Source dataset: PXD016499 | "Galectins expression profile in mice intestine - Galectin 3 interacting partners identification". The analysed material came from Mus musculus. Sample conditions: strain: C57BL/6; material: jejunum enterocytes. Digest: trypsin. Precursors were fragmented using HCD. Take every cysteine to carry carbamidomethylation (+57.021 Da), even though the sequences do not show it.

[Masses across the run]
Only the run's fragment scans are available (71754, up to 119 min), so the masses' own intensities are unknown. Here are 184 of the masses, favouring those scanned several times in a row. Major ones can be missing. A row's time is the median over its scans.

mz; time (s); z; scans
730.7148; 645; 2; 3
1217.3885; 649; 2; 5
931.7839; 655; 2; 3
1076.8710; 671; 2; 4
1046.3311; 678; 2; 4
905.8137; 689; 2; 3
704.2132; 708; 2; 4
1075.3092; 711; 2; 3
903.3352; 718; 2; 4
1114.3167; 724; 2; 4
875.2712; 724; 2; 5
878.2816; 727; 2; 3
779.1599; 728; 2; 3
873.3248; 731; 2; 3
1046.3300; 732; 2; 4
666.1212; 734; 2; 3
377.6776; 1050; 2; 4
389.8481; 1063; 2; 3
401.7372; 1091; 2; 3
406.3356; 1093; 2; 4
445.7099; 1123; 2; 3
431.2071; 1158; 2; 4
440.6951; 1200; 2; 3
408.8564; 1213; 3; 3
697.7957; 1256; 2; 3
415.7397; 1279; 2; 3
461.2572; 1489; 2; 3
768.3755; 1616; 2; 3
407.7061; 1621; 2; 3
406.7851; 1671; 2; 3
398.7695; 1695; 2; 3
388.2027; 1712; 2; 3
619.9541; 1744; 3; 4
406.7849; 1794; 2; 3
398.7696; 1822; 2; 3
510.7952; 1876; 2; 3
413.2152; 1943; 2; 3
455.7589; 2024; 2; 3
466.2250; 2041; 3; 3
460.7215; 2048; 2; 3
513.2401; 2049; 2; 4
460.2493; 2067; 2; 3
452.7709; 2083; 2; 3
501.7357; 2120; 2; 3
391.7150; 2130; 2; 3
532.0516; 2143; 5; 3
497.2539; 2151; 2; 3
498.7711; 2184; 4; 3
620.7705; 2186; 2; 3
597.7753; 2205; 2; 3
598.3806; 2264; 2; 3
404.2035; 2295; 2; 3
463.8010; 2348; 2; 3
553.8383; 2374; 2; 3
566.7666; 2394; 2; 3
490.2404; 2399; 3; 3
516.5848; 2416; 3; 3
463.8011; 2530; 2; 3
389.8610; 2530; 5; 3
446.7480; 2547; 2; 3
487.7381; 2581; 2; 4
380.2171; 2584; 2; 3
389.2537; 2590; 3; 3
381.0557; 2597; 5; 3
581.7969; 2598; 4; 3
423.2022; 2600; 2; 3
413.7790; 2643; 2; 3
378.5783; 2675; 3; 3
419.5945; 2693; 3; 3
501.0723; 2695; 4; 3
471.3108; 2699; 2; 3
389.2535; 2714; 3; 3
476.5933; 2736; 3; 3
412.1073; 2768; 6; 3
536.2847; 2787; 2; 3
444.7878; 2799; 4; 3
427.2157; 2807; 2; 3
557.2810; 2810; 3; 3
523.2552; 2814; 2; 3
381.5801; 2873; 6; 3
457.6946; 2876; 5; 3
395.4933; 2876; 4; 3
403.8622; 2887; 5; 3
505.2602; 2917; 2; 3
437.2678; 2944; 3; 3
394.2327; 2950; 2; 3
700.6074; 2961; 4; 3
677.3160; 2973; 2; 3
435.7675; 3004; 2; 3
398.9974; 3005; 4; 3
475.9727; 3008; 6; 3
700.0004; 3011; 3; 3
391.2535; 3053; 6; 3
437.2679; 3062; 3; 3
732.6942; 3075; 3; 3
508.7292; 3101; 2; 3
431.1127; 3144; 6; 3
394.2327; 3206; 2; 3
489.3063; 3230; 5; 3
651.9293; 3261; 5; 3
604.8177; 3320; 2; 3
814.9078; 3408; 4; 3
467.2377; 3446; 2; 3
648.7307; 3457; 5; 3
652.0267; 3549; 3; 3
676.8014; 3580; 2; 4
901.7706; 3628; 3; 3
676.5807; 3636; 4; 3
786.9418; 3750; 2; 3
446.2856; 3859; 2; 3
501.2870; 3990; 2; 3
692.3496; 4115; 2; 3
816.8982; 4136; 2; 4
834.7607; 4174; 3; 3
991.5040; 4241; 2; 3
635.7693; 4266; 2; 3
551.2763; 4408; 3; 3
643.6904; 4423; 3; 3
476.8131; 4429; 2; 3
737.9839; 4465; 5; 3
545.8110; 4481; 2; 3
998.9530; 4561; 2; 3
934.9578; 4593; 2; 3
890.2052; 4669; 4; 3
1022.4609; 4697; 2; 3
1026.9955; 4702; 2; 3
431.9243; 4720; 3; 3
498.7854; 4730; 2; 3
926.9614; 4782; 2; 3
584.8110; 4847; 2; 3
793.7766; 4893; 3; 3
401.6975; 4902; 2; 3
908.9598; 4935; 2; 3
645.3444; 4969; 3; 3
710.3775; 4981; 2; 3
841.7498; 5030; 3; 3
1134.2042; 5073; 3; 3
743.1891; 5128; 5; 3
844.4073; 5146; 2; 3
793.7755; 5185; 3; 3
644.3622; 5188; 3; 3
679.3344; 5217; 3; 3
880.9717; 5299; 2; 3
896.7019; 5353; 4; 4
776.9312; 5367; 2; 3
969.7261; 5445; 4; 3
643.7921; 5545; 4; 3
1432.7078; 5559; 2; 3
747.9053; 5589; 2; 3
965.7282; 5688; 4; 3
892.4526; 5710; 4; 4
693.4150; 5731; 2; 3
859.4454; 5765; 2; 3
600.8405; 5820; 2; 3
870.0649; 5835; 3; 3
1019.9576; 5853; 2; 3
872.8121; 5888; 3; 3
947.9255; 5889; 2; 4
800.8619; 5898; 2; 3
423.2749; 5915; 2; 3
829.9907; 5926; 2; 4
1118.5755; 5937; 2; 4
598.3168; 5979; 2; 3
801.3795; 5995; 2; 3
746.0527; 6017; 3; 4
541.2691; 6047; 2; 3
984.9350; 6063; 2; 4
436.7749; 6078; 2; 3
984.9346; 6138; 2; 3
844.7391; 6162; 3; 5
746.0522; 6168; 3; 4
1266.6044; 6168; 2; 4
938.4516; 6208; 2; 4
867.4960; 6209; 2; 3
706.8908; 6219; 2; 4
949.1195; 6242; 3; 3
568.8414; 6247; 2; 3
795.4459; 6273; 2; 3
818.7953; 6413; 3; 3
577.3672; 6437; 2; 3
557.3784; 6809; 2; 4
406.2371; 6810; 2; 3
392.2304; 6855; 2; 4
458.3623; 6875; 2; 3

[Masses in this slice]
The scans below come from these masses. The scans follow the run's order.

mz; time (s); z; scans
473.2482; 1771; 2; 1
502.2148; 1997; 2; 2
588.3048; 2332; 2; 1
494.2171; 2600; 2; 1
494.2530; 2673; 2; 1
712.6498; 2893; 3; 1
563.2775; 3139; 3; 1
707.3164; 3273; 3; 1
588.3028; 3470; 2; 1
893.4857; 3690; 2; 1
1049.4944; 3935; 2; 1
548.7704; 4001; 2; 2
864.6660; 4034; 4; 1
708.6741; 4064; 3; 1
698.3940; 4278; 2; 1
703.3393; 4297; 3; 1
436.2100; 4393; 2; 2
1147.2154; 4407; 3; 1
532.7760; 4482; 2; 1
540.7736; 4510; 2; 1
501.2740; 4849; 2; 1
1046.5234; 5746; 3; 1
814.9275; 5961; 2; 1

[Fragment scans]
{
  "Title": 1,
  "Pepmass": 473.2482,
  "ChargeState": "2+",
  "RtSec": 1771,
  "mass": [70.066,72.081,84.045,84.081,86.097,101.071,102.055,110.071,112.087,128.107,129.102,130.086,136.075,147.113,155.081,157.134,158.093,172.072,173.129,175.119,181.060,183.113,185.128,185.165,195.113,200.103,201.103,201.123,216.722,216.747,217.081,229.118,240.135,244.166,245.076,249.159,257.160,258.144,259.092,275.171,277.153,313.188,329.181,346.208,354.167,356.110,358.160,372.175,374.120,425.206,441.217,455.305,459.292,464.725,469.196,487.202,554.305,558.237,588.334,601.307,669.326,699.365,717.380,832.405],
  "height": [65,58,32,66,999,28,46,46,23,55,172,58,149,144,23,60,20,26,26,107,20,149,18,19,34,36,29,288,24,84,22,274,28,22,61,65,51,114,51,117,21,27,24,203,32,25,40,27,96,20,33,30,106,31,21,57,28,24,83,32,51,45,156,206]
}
Fragment ions:
| m/z | ion |
|---|---|
| 84.045 | imm(E-H2O) |
| 84.081 | imm(K-NH3) |
| 86.097 | imm(L/I) |
| 101.071 | imm(Q) |
| 102.055 | imm(E) |
| 129.102 | y1-H2O+ |
| 130.086 | y1-NH3+ |
| 147.113 | y1+ |
| 157.134 | internal IA-CO |
| 185.128 | internal IA |
| 200.103 | internal AQ |
| 201.123 | a2+ |
| 217.081 | internal DE-CO |
| 229.118 | b2+ |
| 245.076 | internal DE |
| 257.160 | y2-H2O+ |
| 258.144 | y2-NH3+ |
| 259.092 | internal EE |
| 275.171 | y2+ |
| 313.188 | internal IAQ |
| 329.181 | y3-NH3+ |
| 346.208 | y3+ |
| 354.167 | internal EEI-H2O |
| 356.110 | internal DEE-H2O |
| 358.160 | b3+ |
| 372.175 | internal EEI |
| 374.120 | internal DEE |
| 459.292 | y4+ |
| 469.196 | b4-H2O+ |
| 487.202 | b4+ |
| 588.334 | y5+ |
| 699.365 | y6-H2O+ |
| 717.380 | y6+ |
| 832.405 | y7+ |
Call: LDEEIAQK - high, 99%

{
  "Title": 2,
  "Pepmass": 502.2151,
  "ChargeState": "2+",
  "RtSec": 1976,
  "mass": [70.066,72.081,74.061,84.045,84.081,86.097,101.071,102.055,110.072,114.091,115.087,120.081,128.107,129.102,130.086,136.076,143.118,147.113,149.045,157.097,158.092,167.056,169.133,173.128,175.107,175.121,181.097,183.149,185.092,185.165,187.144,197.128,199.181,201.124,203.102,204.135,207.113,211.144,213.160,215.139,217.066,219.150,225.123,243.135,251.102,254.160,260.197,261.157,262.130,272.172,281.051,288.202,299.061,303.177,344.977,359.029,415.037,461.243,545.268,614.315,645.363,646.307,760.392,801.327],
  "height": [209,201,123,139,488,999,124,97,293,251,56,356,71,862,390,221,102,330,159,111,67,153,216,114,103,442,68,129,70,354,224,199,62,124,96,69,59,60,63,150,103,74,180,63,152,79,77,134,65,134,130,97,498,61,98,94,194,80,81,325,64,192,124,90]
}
Fragment ions:
| m/z | ion |
|---|---|
| 74.061 | a1+ |
| 84.081 | imm(K-NH3) |
| 120.081 | imm(F) |
| 129.102 | y1-H2O+ |
| 130.086 | y1-NH3+ |
| 147.113 | y1+ |
| 175.107 | a2+ |
| 185.092 | b2-H2O+ |
| 203.102 | b2+ |
| 204.135 | y2+ |
| 261.157 | y3+ |
| 801.327 | y7+ |
Call: TTDM[+15.9949]MFGGK - low, 55%; alternatively TTDMM[+15.9949]FGGK - low, 40%
Positional isomers that this scan does not fully resolve.

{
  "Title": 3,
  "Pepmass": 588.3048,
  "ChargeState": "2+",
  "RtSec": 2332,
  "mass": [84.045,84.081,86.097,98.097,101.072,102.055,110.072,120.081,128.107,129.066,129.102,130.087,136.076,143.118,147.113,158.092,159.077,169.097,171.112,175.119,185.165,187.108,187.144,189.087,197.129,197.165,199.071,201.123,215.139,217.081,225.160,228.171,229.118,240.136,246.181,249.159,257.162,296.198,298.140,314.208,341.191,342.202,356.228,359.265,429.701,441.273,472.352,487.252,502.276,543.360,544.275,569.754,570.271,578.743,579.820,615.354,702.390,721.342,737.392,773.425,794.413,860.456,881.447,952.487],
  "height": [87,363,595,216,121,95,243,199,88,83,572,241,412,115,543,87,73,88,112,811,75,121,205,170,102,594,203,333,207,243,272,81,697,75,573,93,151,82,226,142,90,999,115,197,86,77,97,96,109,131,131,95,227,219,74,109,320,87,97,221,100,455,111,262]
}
Fragment ions:
| m/z | ion |
|---|---|
| 84.045 | imm(Q-NH3) |
| 86.097 | imm(L/I) |
| 101.072 | imm(Q) |
| 158.092 | y1-NH3+ |
| 175.119 | y1+ |
| 189.087 | a2+ |
| 199.071 | b2-H2O+ |
| 217.081 | b2+ |
| 298.140 | b3-H2O+ |
| 502.276 | y4+ |
| 615.354 | y5+ |
| 702.390 | y6+ |
| 773.425 | y7+ |
| 860.456 | y8+ |
Call: DTVSASLQQAR - high, 99%

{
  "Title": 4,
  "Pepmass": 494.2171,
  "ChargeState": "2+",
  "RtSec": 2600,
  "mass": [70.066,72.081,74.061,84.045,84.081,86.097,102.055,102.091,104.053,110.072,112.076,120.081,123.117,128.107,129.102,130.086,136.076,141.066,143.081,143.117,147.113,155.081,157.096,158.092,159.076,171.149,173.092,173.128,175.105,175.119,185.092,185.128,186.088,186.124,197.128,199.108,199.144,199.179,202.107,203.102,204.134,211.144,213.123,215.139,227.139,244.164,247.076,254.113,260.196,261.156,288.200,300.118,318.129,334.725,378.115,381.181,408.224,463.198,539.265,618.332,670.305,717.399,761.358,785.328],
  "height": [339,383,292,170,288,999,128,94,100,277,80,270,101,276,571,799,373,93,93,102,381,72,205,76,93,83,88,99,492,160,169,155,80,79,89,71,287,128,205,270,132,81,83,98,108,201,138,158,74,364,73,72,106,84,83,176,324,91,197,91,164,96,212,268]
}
Fragment ions:
| m/z | ion |
|---|---|
| 74.061 | a1+ |
| 84.081 | imm(K-NH3) |
| 104.053 | imm(M) |
| 120.081 | imm(F) |
| 129.102 | y1-H2O+ |
| 130.086 | y1-NH3+ |
| 147.113 | y1+ |
| 175.105 | a2+ |
| 185.092 | b2-H2O+ |
| 186.124 | y2-H2O+ |
| 203.102 | b2+ |
| 204.134 | y2+ |
| 261.156 | y3+ |
| 300.118 | b3-H2O+ |
| 318.129 | b3+ |
| 378.115 | internal DMM |
| 408.224 | y4+ |
| 539.265 | y5+ |
| 670.305 | y6+ |
| 785.328 | y7+ |
Call: TTDMMFGGK - high, 99%

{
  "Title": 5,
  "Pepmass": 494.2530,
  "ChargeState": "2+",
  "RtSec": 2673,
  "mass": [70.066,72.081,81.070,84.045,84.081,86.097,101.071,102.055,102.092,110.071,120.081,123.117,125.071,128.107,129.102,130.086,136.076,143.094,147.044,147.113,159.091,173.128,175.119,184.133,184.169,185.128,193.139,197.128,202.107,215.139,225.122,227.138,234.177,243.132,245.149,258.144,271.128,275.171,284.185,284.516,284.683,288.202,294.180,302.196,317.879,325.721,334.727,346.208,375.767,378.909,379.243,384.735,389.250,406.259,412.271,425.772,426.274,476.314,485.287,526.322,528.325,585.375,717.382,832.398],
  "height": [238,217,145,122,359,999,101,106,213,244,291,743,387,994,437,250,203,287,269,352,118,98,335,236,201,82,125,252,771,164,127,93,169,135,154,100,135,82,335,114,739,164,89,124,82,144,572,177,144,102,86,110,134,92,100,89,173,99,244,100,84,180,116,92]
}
Against scan 1, the neutral mass is about 42.01 Da heavier. Shared peaks include that scan's y1+, y2+, y3+, y6+ and y7+. Moved by the same mass: scan 1's b2+ to 271.128.
Fragment ions:
| m/z | ion |
|---|---|
| 84.045 | imm(E-H2O) |
| 84.081 | imm(K-NH3) |
| 86.097 | imm(L/I) |
| 101.071 | imm(Q) |
| 102.055 | imm(E) |
| 128.107 | a1+ |
| 129.102 | y1-H2O+ |
| 130.086 | y1-NH3+ |
| 147.113 | y1+ |
| 243.132 | a2+ |
| 258.144 | y2-NH3+ |
| 271.128 | b2+ |
| 275.171 | y2+ |
| 346.208 | y3+ |
| 717.382 | y6+ |
| 832.398 | y7+ |
Call: [+42.0106]-LDEEIAQK - medium, 75%

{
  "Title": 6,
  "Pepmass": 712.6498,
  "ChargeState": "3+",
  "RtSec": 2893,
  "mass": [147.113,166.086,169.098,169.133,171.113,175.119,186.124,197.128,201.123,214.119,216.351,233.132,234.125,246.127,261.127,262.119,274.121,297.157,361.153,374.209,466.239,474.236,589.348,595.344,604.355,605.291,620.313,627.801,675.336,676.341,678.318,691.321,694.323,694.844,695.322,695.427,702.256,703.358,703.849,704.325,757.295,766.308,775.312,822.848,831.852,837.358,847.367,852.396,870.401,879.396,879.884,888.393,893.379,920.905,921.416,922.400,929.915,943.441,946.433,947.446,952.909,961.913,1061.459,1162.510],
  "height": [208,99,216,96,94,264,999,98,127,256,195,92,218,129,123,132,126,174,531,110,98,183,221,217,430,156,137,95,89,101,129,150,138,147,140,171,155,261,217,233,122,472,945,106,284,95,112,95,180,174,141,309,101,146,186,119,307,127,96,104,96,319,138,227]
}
Fragment ions:
| m/z | ion |
|---|---|
| 147.113 | y1+ |
| 169.133 | internal PV-CO |
| 186.124 | a2+ |
| 197.128 | internal PV |
| 214.119 | b2+ |
| 233.132 | internal M[+15.9949]L-CO |
| 261.127 | internal M[+15.9949]L |
| 297.157 | b3-CH4SO+ |
| 361.153 | b3+ |
| 374.209 | internal M[+15.9949]LL |
| 474.236 | b4+ |
| 605.291 | y5+ |
| 766.308 | y15-H2O++ |
| 775.312 | y15++ |
| 822.848 | y16-H2O++ |
| 831.852 | y16++ |
| 852.396 | y8-H2O+ |
| 870.401 | y8+ |
| 879.396 | y17-H2O++ |
| 879.884 | y17-NH3++ |
| 888.393 | y17++ |
| 929.915 | y18-CH4SO++ |
| 952.909 | y18-H2O++ |
| 961.913 | y18++ |
Call: NVM[+15.9949]LLPVGSADDGAHSQNEK, carrying a calcium ion in place of two protons (+37.947 Da) at an undetermined site - low, 40%

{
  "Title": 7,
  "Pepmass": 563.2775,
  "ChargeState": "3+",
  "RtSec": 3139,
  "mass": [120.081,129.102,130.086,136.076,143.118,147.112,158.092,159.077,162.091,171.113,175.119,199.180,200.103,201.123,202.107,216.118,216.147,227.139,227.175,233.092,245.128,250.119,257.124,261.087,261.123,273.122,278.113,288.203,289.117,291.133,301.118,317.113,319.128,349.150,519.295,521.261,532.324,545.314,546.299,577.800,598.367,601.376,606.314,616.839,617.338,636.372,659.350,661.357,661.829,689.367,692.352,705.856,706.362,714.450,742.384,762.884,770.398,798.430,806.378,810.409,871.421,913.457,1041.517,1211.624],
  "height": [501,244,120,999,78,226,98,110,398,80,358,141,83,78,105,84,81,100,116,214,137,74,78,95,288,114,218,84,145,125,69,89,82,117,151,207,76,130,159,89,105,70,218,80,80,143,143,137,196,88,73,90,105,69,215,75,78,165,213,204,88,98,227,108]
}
Fragment ions:
| m/z | ion |
|---|---|
| 136.076 | imm(Y) |
| 158.092 | y1-NH3+ |
| 175.119 | y1+ |
| 250.119 | a2+ |
| 257.124 | internal AQG |
| 261.087 | b2-NH3+ |
| 278.113 | b2+ |
| 288.203 | y2+ |
| 349.150 | b3+ |
| 521.261 | y9++ |
| 532.324 | y4+ |
| 577.800 | y10++ |
| 606.314 | y11++ |
| 661.829 | y12-NH3++ |
| 705.856 | y13++ |
| 706.362 | y13++ 13C |
| 762.884 | y14++ |
| 798.430 | y6+ |
| 913.457 | y7+ |
| 1041.517 | y9+ |
| 1211.624 | y11+ |
Call: YNAQGLGADHELMLR - high, 99%

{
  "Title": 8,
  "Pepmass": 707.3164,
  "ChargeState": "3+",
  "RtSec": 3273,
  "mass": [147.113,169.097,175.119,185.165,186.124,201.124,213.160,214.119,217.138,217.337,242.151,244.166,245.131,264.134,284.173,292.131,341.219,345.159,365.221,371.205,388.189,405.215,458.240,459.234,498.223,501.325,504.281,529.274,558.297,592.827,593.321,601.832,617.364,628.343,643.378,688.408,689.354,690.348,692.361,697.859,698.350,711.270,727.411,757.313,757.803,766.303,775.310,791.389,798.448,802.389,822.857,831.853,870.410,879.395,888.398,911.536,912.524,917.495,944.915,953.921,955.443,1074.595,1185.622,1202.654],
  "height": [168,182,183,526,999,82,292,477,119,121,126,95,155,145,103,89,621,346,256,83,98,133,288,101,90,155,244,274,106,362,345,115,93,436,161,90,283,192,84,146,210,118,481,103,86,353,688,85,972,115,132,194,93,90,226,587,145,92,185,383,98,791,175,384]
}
Fragment ions:
| m/z | ion |
|---|---|
| 147.113 | y1+ |
| 186.124 | a2+ |
| 214.119 | b2+ |
| 345.159 | b3+ |
| 458.240 | b4+ |
| 766.303 | y15-H2O++ |
| 775.310 | y15++ |
| 822.857 | y16-H2O++ |
| 831.853 | y16++ |
| 870.410 | y8+ |
| 879.395 | y17-H2O++ |
| 888.398 | y17++ |
| 944.915 | y18-H2O++ |
| 953.921 | y18++ |
Call: NVMLLPVGSADDGAHSQNEK plus a calcium ion in place of two protons (+37.947 Da), site not determined - low, 40%

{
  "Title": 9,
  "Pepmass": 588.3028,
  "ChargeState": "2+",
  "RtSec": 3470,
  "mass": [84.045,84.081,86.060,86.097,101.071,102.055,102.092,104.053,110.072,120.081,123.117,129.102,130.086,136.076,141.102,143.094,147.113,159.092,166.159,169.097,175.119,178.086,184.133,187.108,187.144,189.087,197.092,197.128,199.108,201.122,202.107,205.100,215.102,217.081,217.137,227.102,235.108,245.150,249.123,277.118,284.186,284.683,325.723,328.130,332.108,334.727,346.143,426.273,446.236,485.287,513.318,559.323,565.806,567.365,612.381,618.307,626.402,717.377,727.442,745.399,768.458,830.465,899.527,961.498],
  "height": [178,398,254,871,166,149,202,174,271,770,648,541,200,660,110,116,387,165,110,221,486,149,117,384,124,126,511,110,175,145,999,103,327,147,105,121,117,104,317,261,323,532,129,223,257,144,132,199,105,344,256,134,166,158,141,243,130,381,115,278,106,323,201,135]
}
Fragment ions:
| m/z | ion |
|---|---|
| 84.045 | imm(E-H2O) |
| 84.081 | imm(K-NH3) |
| 86.060 | a1+ |
| 86.097 | imm(L/I) |
| 102.055 | imm(E) |
| 104.053 | imm(M) |
| 129.102 | y1-H2O+ |
| 130.086 | y1-NH3+ |
| 147.113 | y1+ |
| 187.108 | a2+ |
| 197.092 | b2-H2O+ |
| 215.102 | b2+ |
| 328.130 | b3-H2O+ |
| 346.143 | b3+ |
| 618.307 | y5+ |
| 717.377 | y6+ |
| 830.465 | y7+ |
| 961.498 | y8+ |
Call: [+42.0106]-ATMLVENVEK - medium, 80%

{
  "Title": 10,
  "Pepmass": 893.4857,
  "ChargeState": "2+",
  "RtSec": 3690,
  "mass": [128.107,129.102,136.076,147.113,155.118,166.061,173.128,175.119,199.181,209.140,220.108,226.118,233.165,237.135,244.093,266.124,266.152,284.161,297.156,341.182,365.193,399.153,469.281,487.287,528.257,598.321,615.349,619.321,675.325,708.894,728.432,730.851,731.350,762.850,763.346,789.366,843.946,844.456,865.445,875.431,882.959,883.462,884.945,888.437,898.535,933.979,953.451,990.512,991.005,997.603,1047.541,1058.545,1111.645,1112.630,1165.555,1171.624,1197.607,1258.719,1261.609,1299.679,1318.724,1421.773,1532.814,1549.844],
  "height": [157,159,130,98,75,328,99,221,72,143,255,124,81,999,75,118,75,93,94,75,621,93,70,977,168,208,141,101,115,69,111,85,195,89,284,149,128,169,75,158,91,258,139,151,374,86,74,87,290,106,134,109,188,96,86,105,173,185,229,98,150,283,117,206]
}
Fragment ions:
| m/z | ion |
|---|---|
| 129.102 | y1-H2O+ |
| 136.076 | imm(Y) |
| 147.113 | y1+ |
| 209.140 | a2+ |
| 226.118 | internal QP |
| 237.135 | b2+ |
| 266.124 | internal HQ |
| 341.182 | internal PGSV |
| 365.193 | b3+ |
| 469.281 | y5-H2O+ |
| 487.287 | y5+ |
| 528.257 | b4+ |
| 598.321 | y6-NH3+ |
| 615.349 | y6+ |
| 675.325 | b5+ |
| 728.432 | y7+ |
| 789.366 | b6+ |
| 843.946 | y15++ |
| 888.437 | b7+ |
| 898.535 | y9+ |
| 997.603 | y10+ |
| 1058.545 | b9+ |
| 1111.645 | y11+ |
| 1171.624 | b10+ |
| 1258.719 | y12+ |
| 1299.679 | b11+ |
| 1421.773 | y13+ |
| 1532.814 | y14-NH3+ |
| 1549.844 | y14+ |
Call: VHQYFNVGLIQPGSVK - high, 99%

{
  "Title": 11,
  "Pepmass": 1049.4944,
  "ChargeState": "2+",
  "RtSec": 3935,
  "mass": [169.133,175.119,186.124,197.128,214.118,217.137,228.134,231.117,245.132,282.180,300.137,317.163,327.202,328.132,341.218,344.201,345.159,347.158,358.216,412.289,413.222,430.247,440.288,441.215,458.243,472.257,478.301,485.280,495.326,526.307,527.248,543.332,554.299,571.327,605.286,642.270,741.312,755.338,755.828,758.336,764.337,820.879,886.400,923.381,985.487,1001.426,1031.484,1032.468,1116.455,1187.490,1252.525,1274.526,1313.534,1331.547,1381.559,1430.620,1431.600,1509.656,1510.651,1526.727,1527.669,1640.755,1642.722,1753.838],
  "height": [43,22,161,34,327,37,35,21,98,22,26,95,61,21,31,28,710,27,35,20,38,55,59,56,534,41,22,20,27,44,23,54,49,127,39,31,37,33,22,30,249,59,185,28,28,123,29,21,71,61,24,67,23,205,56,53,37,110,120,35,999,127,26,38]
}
Fragment ions:
| m/z | ion |
|---|---|
| 169.133 | internal PV-CO |
| 186.124 | a2+ |
| 197.128 | internal PV |
| 214.118 | b2+ |
| 217.137 | internal ML-CO |
| 231.117 | internal VM |
| 245.132 | internal ML |
| 317.163 | a3+ |
| 328.132 | b3-NH3+ |
| 344.201 | internal VML |
| 345.159 | b3+ |
| 358.216 | internal MLL |
| 430.247 | a4+ |
| 441.215 | b4-NH3+ |
| 458.243 | b4+ |
| 527.248 | internal PVGSAD |
| 543.332 | a5+ |
| 554.299 | b5-NH3+ |
| 571.327 | b5+ |
| 605.286 | y5+ |
| 741.312 | y6-NH3+ |
| 755.338 | y15-H2O++ |
| 755.828 | y15-NH3++ |
| 758.336 | y6+ |
| 764.337 | y15++ |
| 820.879 | y16++ |
| 886.400 | y8+ |
| 1001.426 | y9+ |
| 1116.455 | y10+ |
| 1187.490 | y11+ |
| 1274.526 | y12+ |
| 1313.534 | y13-H2O+ |
| 1331.547 | y13+ |
| 1430.620 | y14+ |
| 1509.656 | y15-H2O+ |
| 1510.651 | y15-NH3+ |
| 1527.669 | y15+ |
| 1640.755 | y16+ |
| 1753.838 | y17+ |
Call: NVMLLPVGSADDGAH[+15.9949]SQNEK - fairly high, 90%

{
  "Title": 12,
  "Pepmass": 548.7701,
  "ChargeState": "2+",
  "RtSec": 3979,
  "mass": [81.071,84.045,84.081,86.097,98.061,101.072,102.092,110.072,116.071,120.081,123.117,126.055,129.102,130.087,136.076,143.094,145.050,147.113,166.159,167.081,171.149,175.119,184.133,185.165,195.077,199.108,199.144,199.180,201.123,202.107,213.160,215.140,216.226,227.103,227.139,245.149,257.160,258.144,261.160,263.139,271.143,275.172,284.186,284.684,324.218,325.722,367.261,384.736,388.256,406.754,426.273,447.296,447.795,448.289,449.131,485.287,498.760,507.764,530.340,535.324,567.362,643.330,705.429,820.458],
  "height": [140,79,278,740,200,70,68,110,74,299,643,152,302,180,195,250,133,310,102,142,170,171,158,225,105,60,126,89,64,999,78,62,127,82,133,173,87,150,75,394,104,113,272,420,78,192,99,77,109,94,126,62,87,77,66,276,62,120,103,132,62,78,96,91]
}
Fragment ions:
| m/z | ion |
|---|---|
| 84.045 | imm(Q-NH3) |
| 84.081 | imm(K-NH3) |
| 86.097 | imm(L/I) |
| 101.072 | imm(Q) |
| 120.081 | imm(F) |
| 129.102 | y1-H2O+ |
| 130.087 | y1-NH3+ |
| 147.113 | y1+ |
| 257.160 | y2-H2O+ |
| 258.144 | y2-NH3+ |
| 275.172 | y2+ |
| 388.256 | y3+ |
| 449.131 | b4+ |
| 535.324 | y4+ |
| 705.429 | y6+ |
| 820.458 | y7+ |
Call: [+42.0106]-M[+15.9949]SDGLFLQK - medium, 75%

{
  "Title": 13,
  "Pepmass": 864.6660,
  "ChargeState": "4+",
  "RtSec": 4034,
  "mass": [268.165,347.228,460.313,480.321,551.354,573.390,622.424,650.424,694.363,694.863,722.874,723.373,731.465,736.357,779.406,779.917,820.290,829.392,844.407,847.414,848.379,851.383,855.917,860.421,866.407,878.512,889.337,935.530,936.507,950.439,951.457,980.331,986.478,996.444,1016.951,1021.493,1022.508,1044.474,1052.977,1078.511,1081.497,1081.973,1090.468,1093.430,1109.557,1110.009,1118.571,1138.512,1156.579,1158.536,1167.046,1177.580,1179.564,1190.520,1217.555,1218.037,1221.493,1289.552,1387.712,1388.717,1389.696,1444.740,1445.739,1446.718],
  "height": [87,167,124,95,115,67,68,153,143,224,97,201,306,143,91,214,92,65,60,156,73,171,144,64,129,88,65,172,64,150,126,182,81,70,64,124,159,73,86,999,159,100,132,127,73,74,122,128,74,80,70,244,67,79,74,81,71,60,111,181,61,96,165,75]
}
Fragment ions:
| m/z | ion |
|---|---|
| 347.228 | y3+ |
| 460.313 | y4+ |
| 573.390 | y5+ |
| 731.465 | y7+ |
| 860.421 | prec-NH3++++ |
| 878.512 | y8+ |
| 935.530 | y9+ |
| 980.331 | b8+ |
| 996.444 | b17++ |
| 1044.474 | b18-NH3++ |
| 1052.977 | b18++ |
| 1081.497 | b19++ |
| 1093.430 | b9+ |
| 1109.557 | y23-NH3++ |
| 1110.009 | b20++ |
| 1138.512 | b21++ |
| 1217.555 | b23++ |
| 1221.493 | b10+ |
| 1289.552 | b25++ |
Call: KEAESCDCLQGFQLTHSLGGGTGSGM[+15.9949]GTLLISK - fairly high, 90%
Likely also present: AVLGPLVGAVDQGTSSTR, 2+, precursor 864.47. Ions: b6+ 551.354, b7+ 650.424, y7+ 736.357, y8+ 851.383, y10+ 1021.493, y11+ 1078.511, y12+ 1177.580, y15+ 1444.740

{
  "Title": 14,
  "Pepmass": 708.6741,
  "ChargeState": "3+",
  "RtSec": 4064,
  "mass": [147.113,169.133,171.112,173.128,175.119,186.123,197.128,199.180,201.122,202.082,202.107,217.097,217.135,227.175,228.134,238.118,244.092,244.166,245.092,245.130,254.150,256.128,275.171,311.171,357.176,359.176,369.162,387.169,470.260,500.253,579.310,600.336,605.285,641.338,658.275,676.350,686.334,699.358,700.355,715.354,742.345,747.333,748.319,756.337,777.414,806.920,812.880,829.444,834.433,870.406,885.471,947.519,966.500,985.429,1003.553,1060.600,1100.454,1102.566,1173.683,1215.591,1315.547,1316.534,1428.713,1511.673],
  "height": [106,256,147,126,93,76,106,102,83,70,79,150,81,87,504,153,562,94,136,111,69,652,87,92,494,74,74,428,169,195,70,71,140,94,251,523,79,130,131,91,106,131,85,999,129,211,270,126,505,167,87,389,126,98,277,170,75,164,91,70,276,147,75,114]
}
Fragment ions:
| m/z | ion |
|---|---|
| 147.113 | y1+ |
| 169.133 | internal PV-CO |
| 197.128 | internal PV |
| 199.180 | internal LL-CO |
| 217.135 | internal ML-CO |
| 227.175 | internal LL |
| 228.134 | a2+ |
| 238.118 | b2-H2O+ |
| 244.092 | internal NE |
| 245.130 | internal ML |
| 254.150 | internal PVG |
| 256.128 | b2+ |
| 359.176 | a3+ |
| 369.162 | b3-H2O+ |
| 387.169 | b3+ |
| 500.253 | b4+ |
| 605.285 | y5+ |
| 658.275 | y13++ |
| 742.345 | y6+ |
| 747.333 | y15-H2O++ |
| 756.337 | y15++ |
| 812.880 | y16++ |
| 870.406 | y8+ |
| 985.429 | y9+ |
| 1100.454 | y10+ |
| 1315.547 | y13+ |
| 1511.673 | y15+ |
Call: [+42.0106]-NVMLLPVGSADDGAHSQNEK - medium, 80%

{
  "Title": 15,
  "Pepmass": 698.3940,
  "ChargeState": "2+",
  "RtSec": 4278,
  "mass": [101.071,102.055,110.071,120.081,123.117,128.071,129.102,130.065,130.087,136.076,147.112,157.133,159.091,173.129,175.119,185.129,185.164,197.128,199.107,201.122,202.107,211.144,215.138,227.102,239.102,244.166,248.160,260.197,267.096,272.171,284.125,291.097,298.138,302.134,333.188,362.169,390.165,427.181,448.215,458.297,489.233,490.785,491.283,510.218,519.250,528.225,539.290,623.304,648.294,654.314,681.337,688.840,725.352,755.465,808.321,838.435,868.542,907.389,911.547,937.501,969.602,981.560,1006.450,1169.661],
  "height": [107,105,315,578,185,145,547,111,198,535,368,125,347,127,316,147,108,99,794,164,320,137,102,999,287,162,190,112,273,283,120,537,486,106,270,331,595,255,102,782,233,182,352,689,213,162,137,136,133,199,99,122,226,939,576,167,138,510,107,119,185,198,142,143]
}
Fragment ions:
| m/z | ion |
|---|---|
| 102.055 | imm(E) |
| 129.102 | y1-H2O+ |
| 130.087 | y1-NH3+ |
| 147.112 | y1+ |
| 199.107 | a2+ |
| 227.102 | b2+ |
| 248.160 | y2+ |
| 284.125 | internal AET-H2O |
| 298.138 | b3+ |
| 302.134 | internal AET |
| 427.181 | b4+ |
| 458.297 | y4+ |
| 510.218 | b5-H2O+ |
| 528.225 | b5+ |
| 623.304 | b6-H2O+ |
| 755.465 | y7+ |
| 868.542 | y8+ |
| 969.602 | y9+ |
| 1169.661 | y11+ |
Call: [+26.0157]-AEAETLPSLPITK - fairly high, 85%

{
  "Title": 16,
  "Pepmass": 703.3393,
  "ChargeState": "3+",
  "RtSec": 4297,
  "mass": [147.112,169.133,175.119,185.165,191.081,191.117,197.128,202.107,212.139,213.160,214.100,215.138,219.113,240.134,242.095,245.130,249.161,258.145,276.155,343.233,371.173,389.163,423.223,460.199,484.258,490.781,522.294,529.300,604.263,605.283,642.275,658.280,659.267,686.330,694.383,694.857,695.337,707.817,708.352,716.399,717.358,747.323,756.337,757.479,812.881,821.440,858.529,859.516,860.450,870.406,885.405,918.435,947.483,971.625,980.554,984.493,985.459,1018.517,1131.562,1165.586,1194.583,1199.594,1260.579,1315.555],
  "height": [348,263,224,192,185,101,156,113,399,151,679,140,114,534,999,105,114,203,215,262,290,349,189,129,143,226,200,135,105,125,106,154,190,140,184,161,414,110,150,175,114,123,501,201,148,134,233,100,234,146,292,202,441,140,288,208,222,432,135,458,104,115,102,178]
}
Fragment ions:
| m/z | ion |
|---|---|
| 147.112 | y1+ |
| 212.139 | a2+ |
| 240.134 | b2+ |
| 258.145 | y2-H2O+ |
| 276.155 | y2+ |
| 371.173 | b3+ |
| 484.258 | b4+ |
| 605.283 | y5+ |
| 658.280 | y13++ |
| 707.817 | y14++ |
| 747.323 | y15-H2O++ |
| 756.337 | y15++ |
| 812.881 | y16++ |
| 870.406 | y8+ |
| 1315.555 | y13+ |
Call: [+26.0157]-NVMLLPVGSADDGAHSQNEK - fairly high, 85%

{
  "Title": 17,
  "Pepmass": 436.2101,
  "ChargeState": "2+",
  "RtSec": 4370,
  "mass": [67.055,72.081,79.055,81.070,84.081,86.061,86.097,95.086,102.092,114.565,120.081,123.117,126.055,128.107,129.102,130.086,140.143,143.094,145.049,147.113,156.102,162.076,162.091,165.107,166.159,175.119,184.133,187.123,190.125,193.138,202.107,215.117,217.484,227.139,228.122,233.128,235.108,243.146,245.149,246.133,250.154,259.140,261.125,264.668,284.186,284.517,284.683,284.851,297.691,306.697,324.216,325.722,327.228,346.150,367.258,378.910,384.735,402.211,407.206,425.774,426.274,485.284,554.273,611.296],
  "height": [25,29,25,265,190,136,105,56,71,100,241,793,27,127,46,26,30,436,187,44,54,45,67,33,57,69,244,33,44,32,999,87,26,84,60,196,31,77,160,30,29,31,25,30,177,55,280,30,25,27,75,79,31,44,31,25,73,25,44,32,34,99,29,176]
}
Fragment ions:
| m/z | ion |
|---|---|
| 86.061 | a1+ |
| 120.081 | imm(F) |
| 175.119 | y1+ |
| 233.128 | a2+ |
| 259.140 | y2-NH3+ |
| 261.125 | b2+ |
| 407.206 | y3+ |
| 554.273 | y4+ |
| 611.296 | y5+ |
Call: [+42.0106]-AFGFMTR - fairly high, 90%

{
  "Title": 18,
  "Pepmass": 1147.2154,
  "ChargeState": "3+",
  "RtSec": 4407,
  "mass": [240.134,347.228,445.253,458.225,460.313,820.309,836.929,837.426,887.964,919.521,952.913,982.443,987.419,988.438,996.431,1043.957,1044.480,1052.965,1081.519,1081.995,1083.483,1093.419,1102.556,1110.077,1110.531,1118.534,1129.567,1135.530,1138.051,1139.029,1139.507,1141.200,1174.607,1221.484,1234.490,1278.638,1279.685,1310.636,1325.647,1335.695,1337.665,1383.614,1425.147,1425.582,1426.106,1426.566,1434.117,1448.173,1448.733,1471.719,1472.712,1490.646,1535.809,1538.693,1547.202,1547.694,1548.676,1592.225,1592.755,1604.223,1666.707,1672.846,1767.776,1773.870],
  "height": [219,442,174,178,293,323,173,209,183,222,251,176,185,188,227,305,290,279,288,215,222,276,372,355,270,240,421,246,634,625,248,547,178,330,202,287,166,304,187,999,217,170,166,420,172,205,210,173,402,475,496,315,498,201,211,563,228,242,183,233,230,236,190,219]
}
Against scan 13, this peptide measures about 16.01 Da lighter. Shared peaks include scan 13's b9+, b10+, b17++, b18++, y3+ and y4+. Moved by the same mass: that scan's y9+ to 919.521.
Fragment ions:
| m/z | ion |
|---|---|
| 240.134 | b2-H2O+ |
| 347.228 | y3+ |
| 458.225 | b4+ |
| 460.313 | y4+ |
| 820.309 | b7+ |
| 836.929 | y18++ |
| 837.426 | y18++ 13C |
| 919.521 | y9+ |
| 952.913 | b16++ |
| 987.419 | b17-H2O++ |
| 996.431 | b17++ |
| 1043.957 | b18-H2O++ |
| 1044.480 | b18-NH3++ |
| 1052.965 | b18++ |
| 1093.419 | b9+ |
| 1110.077 | y23++ |
| 1141.200 | prec-H2O+++ |
| 1221.484 | b10+ |
| 1335.695 | y15+ |
| 1383.614 | b27++ |
| 1425.582 | b12+ |
| 1434.117 | b28++ |
| 1448.173 | y28++ |
| 1490.646 | b29++ |
| 1535.809 | y17+ |
| 1538.693 | b30-NH3++ |
| 1547.202 | b30++ |
| 1547.694 | y30-NH3++ |
| 1666.707 | b14+ |
| 1672.846 | y18+ |
| 1767.776 | b15+ |
Call: KEAESCDCLQGFQLTHSLGGGTGSGMGTLLISK - high, 99%

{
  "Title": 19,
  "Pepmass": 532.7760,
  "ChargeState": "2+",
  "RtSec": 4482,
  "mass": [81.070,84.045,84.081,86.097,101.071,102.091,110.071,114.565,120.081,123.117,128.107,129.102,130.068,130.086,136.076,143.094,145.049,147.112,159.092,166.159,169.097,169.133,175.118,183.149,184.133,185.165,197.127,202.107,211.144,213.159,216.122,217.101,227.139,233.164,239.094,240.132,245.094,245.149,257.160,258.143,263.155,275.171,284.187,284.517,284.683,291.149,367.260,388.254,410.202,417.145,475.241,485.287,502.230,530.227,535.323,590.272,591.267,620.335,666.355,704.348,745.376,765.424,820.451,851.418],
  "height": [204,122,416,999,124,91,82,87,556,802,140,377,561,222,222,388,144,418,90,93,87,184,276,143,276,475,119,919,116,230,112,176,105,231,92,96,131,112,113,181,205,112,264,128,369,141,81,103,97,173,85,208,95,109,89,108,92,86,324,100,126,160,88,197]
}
Fragment ions:
| m/z | ion |
|---|---|
| 84.045 | imm(Q-NH3) |
| 84.081 | imm(K-NH3) |
| 86.097 | imm(L/I) |
| 101.071 | imm(Q) |
| 120.081 | imm(F) |
| 129.102 | y1-H2O+ |
| 130.068 | a1+ |
| 130.086 | y1-NH3+ |
| 147.112 | y1+ |
| 217.101 | a2+ |
| 245.094 | b2+ |
| 257.160 | y2-H2O+ |
| 258.143 | y2-NH3+ |
| 275.171 | y2+ |
| 388.254 | y3+ |
| 417.145 | b4+ |
| 502.230 | a5+ |
| 530.227 | b5+ |
| 535.323 | y4+ |
| 820.451 | y7+ |
Call: [+26.0157]-MSDGLFLQK - medium, 70%

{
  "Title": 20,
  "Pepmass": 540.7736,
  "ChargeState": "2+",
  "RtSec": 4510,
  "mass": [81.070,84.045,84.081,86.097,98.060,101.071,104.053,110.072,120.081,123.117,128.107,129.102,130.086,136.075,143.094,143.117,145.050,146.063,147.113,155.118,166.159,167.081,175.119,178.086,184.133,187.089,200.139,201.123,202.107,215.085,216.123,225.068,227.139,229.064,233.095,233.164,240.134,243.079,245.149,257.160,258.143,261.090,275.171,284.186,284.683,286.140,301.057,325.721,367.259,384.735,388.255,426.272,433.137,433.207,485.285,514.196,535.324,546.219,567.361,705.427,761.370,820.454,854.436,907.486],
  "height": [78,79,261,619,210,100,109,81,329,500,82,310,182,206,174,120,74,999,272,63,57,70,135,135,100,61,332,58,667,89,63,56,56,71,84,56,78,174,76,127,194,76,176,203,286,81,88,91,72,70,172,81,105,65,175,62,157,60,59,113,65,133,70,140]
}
Fragment ions:
| m/z | ion |
|---|---|
| 84.045 | imm(Q-NH3) |
| 84.081 | imm(K-NH3) |
| 86.097 | imm(L/I) |
| 101.071 | imm(Q) |
| 104.053 | imm(M) |
| 120.081 | imm(F) |
| 129.102 | y1-H2O+ |
| 130.086 | y1-NH3+ |
| 146.063 | a1+ |
| 147.113 | y1+ |
| 233.095 | a2+ |
| 243.079 | b2-H2O+ |
| 257.160 | y2-H2O+ |
| 258.143 | y2-NH3+ |
| 261.090 | b2+ |
| 275.171 | y2+ |
| 286.140 | internal DGL |
| 388.255 | y3+ |
| 433.137 | b4+ |
| 433.207 | internal DGLF |
| 535.324 | y4+ |
| 546.219 | b5+ |
| 705.427 | y6+ |
| 820.454 | y7+ |
| 907.486 | y8+ |
Call: [+26.0157]-M[+15.9949]SDGLFLQK - fairly high, 90%

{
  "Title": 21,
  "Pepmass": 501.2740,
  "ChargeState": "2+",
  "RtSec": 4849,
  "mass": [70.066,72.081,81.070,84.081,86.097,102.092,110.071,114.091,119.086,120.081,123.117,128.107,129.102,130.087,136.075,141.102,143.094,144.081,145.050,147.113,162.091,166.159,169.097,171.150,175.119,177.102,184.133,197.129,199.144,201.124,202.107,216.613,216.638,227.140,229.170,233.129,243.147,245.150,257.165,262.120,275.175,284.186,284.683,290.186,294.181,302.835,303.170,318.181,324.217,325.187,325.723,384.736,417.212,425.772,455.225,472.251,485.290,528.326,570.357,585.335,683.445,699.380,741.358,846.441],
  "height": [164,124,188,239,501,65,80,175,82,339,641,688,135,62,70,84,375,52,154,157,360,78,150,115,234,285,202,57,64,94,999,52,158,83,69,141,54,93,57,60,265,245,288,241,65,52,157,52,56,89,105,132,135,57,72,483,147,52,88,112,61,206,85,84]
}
Fragment ions:
| m/z | ion |
|---|---|
| 70.066 | imm(P) |
| 86.097 | imm(L/I) |
| 120.081 | imm(F) |
| 128.107 | a1+ |
| 175.119 | y1+ |
| 275.175 | a2+ |
| 303.170 | b2+ |
| 325.187 | internal NIP |
| 417.212 | b3+ |
| 455.225 | y4-NH3+ |
| 472.251 | y4+ |
| 585.335 | y5+ |
| 699.380 | y6+ |
| 846.441 | y7+ |
Call: [+42.0106]-LFNIPAER - fairly high, 85%

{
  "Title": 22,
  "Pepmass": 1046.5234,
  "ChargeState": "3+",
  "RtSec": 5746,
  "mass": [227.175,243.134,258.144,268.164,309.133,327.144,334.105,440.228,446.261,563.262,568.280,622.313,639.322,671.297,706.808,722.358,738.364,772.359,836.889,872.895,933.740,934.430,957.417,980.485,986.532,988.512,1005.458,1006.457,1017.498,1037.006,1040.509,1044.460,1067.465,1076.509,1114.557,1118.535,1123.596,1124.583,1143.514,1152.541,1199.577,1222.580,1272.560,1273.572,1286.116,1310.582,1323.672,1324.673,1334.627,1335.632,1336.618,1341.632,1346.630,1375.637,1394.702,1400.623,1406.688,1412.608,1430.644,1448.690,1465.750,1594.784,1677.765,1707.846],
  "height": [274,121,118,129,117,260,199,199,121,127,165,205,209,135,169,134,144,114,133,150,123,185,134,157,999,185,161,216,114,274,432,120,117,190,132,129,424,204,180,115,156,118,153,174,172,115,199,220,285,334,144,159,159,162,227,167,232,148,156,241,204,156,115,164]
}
Fragment ions:
| m/z | ion |
|---|---|
| 243.134 | internal LE |
| 258.144 | y2-H2O+ |
| 309.133 | b2-H2O+ |
| 327.144 | b2+ |
| 440.228 | b3+ |
| 446.261 | y4+ |
| 563.262 | b10-H2O++ |
| 568.280 | b4+ |
| 639.322 | b5+ |
| 671.297 | b12-H2O++ |
| 706.808 | b13-H2O++ |
| 722.358 | b6-H2O+ |
| 772.359 | b14++ |
| 836.889 | b15++ |
| 957.417 | b8+ |
| 986.532 | y9+ |
| 1040.509 | prec-H2O+++ |
| 1044.460 | b9+ |
| 1076.509 | b20++ |
| 1123.596 | y10+ |
| 1143.514 | b10+ |
| 1199.577 | y23++ |
| 1272.560 | b11+ |
| 1273.572 | b11+ 13C |
| 1346.630 | b25++ |
| 1412.608 | b13-H2O+ |
| 1430.644 | b13+ |
Call: [+42.0106]-HFLQATGCSVESALEAASLHPAQMLGLEK - medium, 75%

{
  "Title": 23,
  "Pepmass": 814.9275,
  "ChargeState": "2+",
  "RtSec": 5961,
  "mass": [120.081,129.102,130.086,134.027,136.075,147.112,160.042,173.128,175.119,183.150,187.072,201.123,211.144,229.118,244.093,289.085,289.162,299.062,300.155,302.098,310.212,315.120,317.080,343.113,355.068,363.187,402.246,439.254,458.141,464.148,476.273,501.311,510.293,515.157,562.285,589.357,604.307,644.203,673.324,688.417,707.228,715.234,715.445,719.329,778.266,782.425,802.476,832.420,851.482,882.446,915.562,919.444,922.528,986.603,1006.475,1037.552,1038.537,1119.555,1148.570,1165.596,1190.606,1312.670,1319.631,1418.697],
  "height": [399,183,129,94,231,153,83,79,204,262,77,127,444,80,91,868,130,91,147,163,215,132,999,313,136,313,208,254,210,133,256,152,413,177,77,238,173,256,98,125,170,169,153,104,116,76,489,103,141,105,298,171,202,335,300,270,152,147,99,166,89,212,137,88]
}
Fragment ions:
| m/z | ion |
|---|---|
| 175.119 | y1+ |
| 183.150 | a2+ |
| 211.144 | b2+ |
| 300.155 | internal AVE |
| 310.212 | b3+ |
| 439.254 | b4+ |
| 510.293 | b5+ |
| 604.307 | y6+ |
| 719.329 | y7+ |
| 832.420 | y8+ |
| 919.444 | y9+ |
| 1006.475 | y10+ |
| 1119.555 | y11+ |
| 1190.606 | y12+ |
| 1319.631 | y13+ |
| 1418.697 | y14+ |
Call: [+26.0157]-LAVEALSSLDGDLSGR - fairly high, 90%

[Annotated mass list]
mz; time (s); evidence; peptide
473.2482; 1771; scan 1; LDEEIAQK
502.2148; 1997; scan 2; TTDM[+15.9949]MFGGK (site uncertain)
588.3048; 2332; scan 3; DTVSASLQQAR
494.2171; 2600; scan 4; TTDMMFGGK
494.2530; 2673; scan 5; [+42.0106]-LDEEIAQK (uncertain)
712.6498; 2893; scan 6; NVM[+15.9949]LLPVGSADDGAHSQNEK with a calcium ion in place of two protons (+37.947 Da) (unlocalised) (only a guess)
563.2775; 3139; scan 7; YNAQGLGADHELMLR
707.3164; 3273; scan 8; NVMLLPVGSADDGAHSQNEK + a calcium ion in place of two protons (+37.947 Da) (site open) (only a guess)
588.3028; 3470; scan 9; [+42.0106]-ATMLVENVEK (uncertain)
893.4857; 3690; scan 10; VHQYFNVGLIQPGSVK
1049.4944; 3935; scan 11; NVMLLPVGSADDGAH[+15.9949]SQNEK
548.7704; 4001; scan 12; [+42.0106]-M[+15.9949]SDGLFLQK (uncertain)
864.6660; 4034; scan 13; KEAESCDCLQGFQLTHSLGGGTGSGM[+15.9949]GTLLISK
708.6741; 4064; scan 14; [+42.0106]-NVMLLPVGSADDGAHSQNEK (uncertain)
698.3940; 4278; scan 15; [+26.0157]-AEAETLPSLPITK
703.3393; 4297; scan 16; [+26.0157]-NVMLLPVGSADDGAHSQNEK
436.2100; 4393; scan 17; [+42.0106]-AFGFMTR
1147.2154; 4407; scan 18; KEAESCDCLQGFQLTHSLGGGTGSGMGTLLISK
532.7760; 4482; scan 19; [+26.0157]-MSDGLFLQK (uncertain)
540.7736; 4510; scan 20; [+26.0157]-M[+15.9949]SDGLFLQK
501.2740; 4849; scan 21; [+42.0106]-LFNIPAER
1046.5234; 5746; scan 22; [+42.0106]-HFLQATGCSVESALEAASLHPAQMLGLEK (uncertain)
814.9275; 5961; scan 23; [+26.0157]-LAVEALSSLDGDLSGR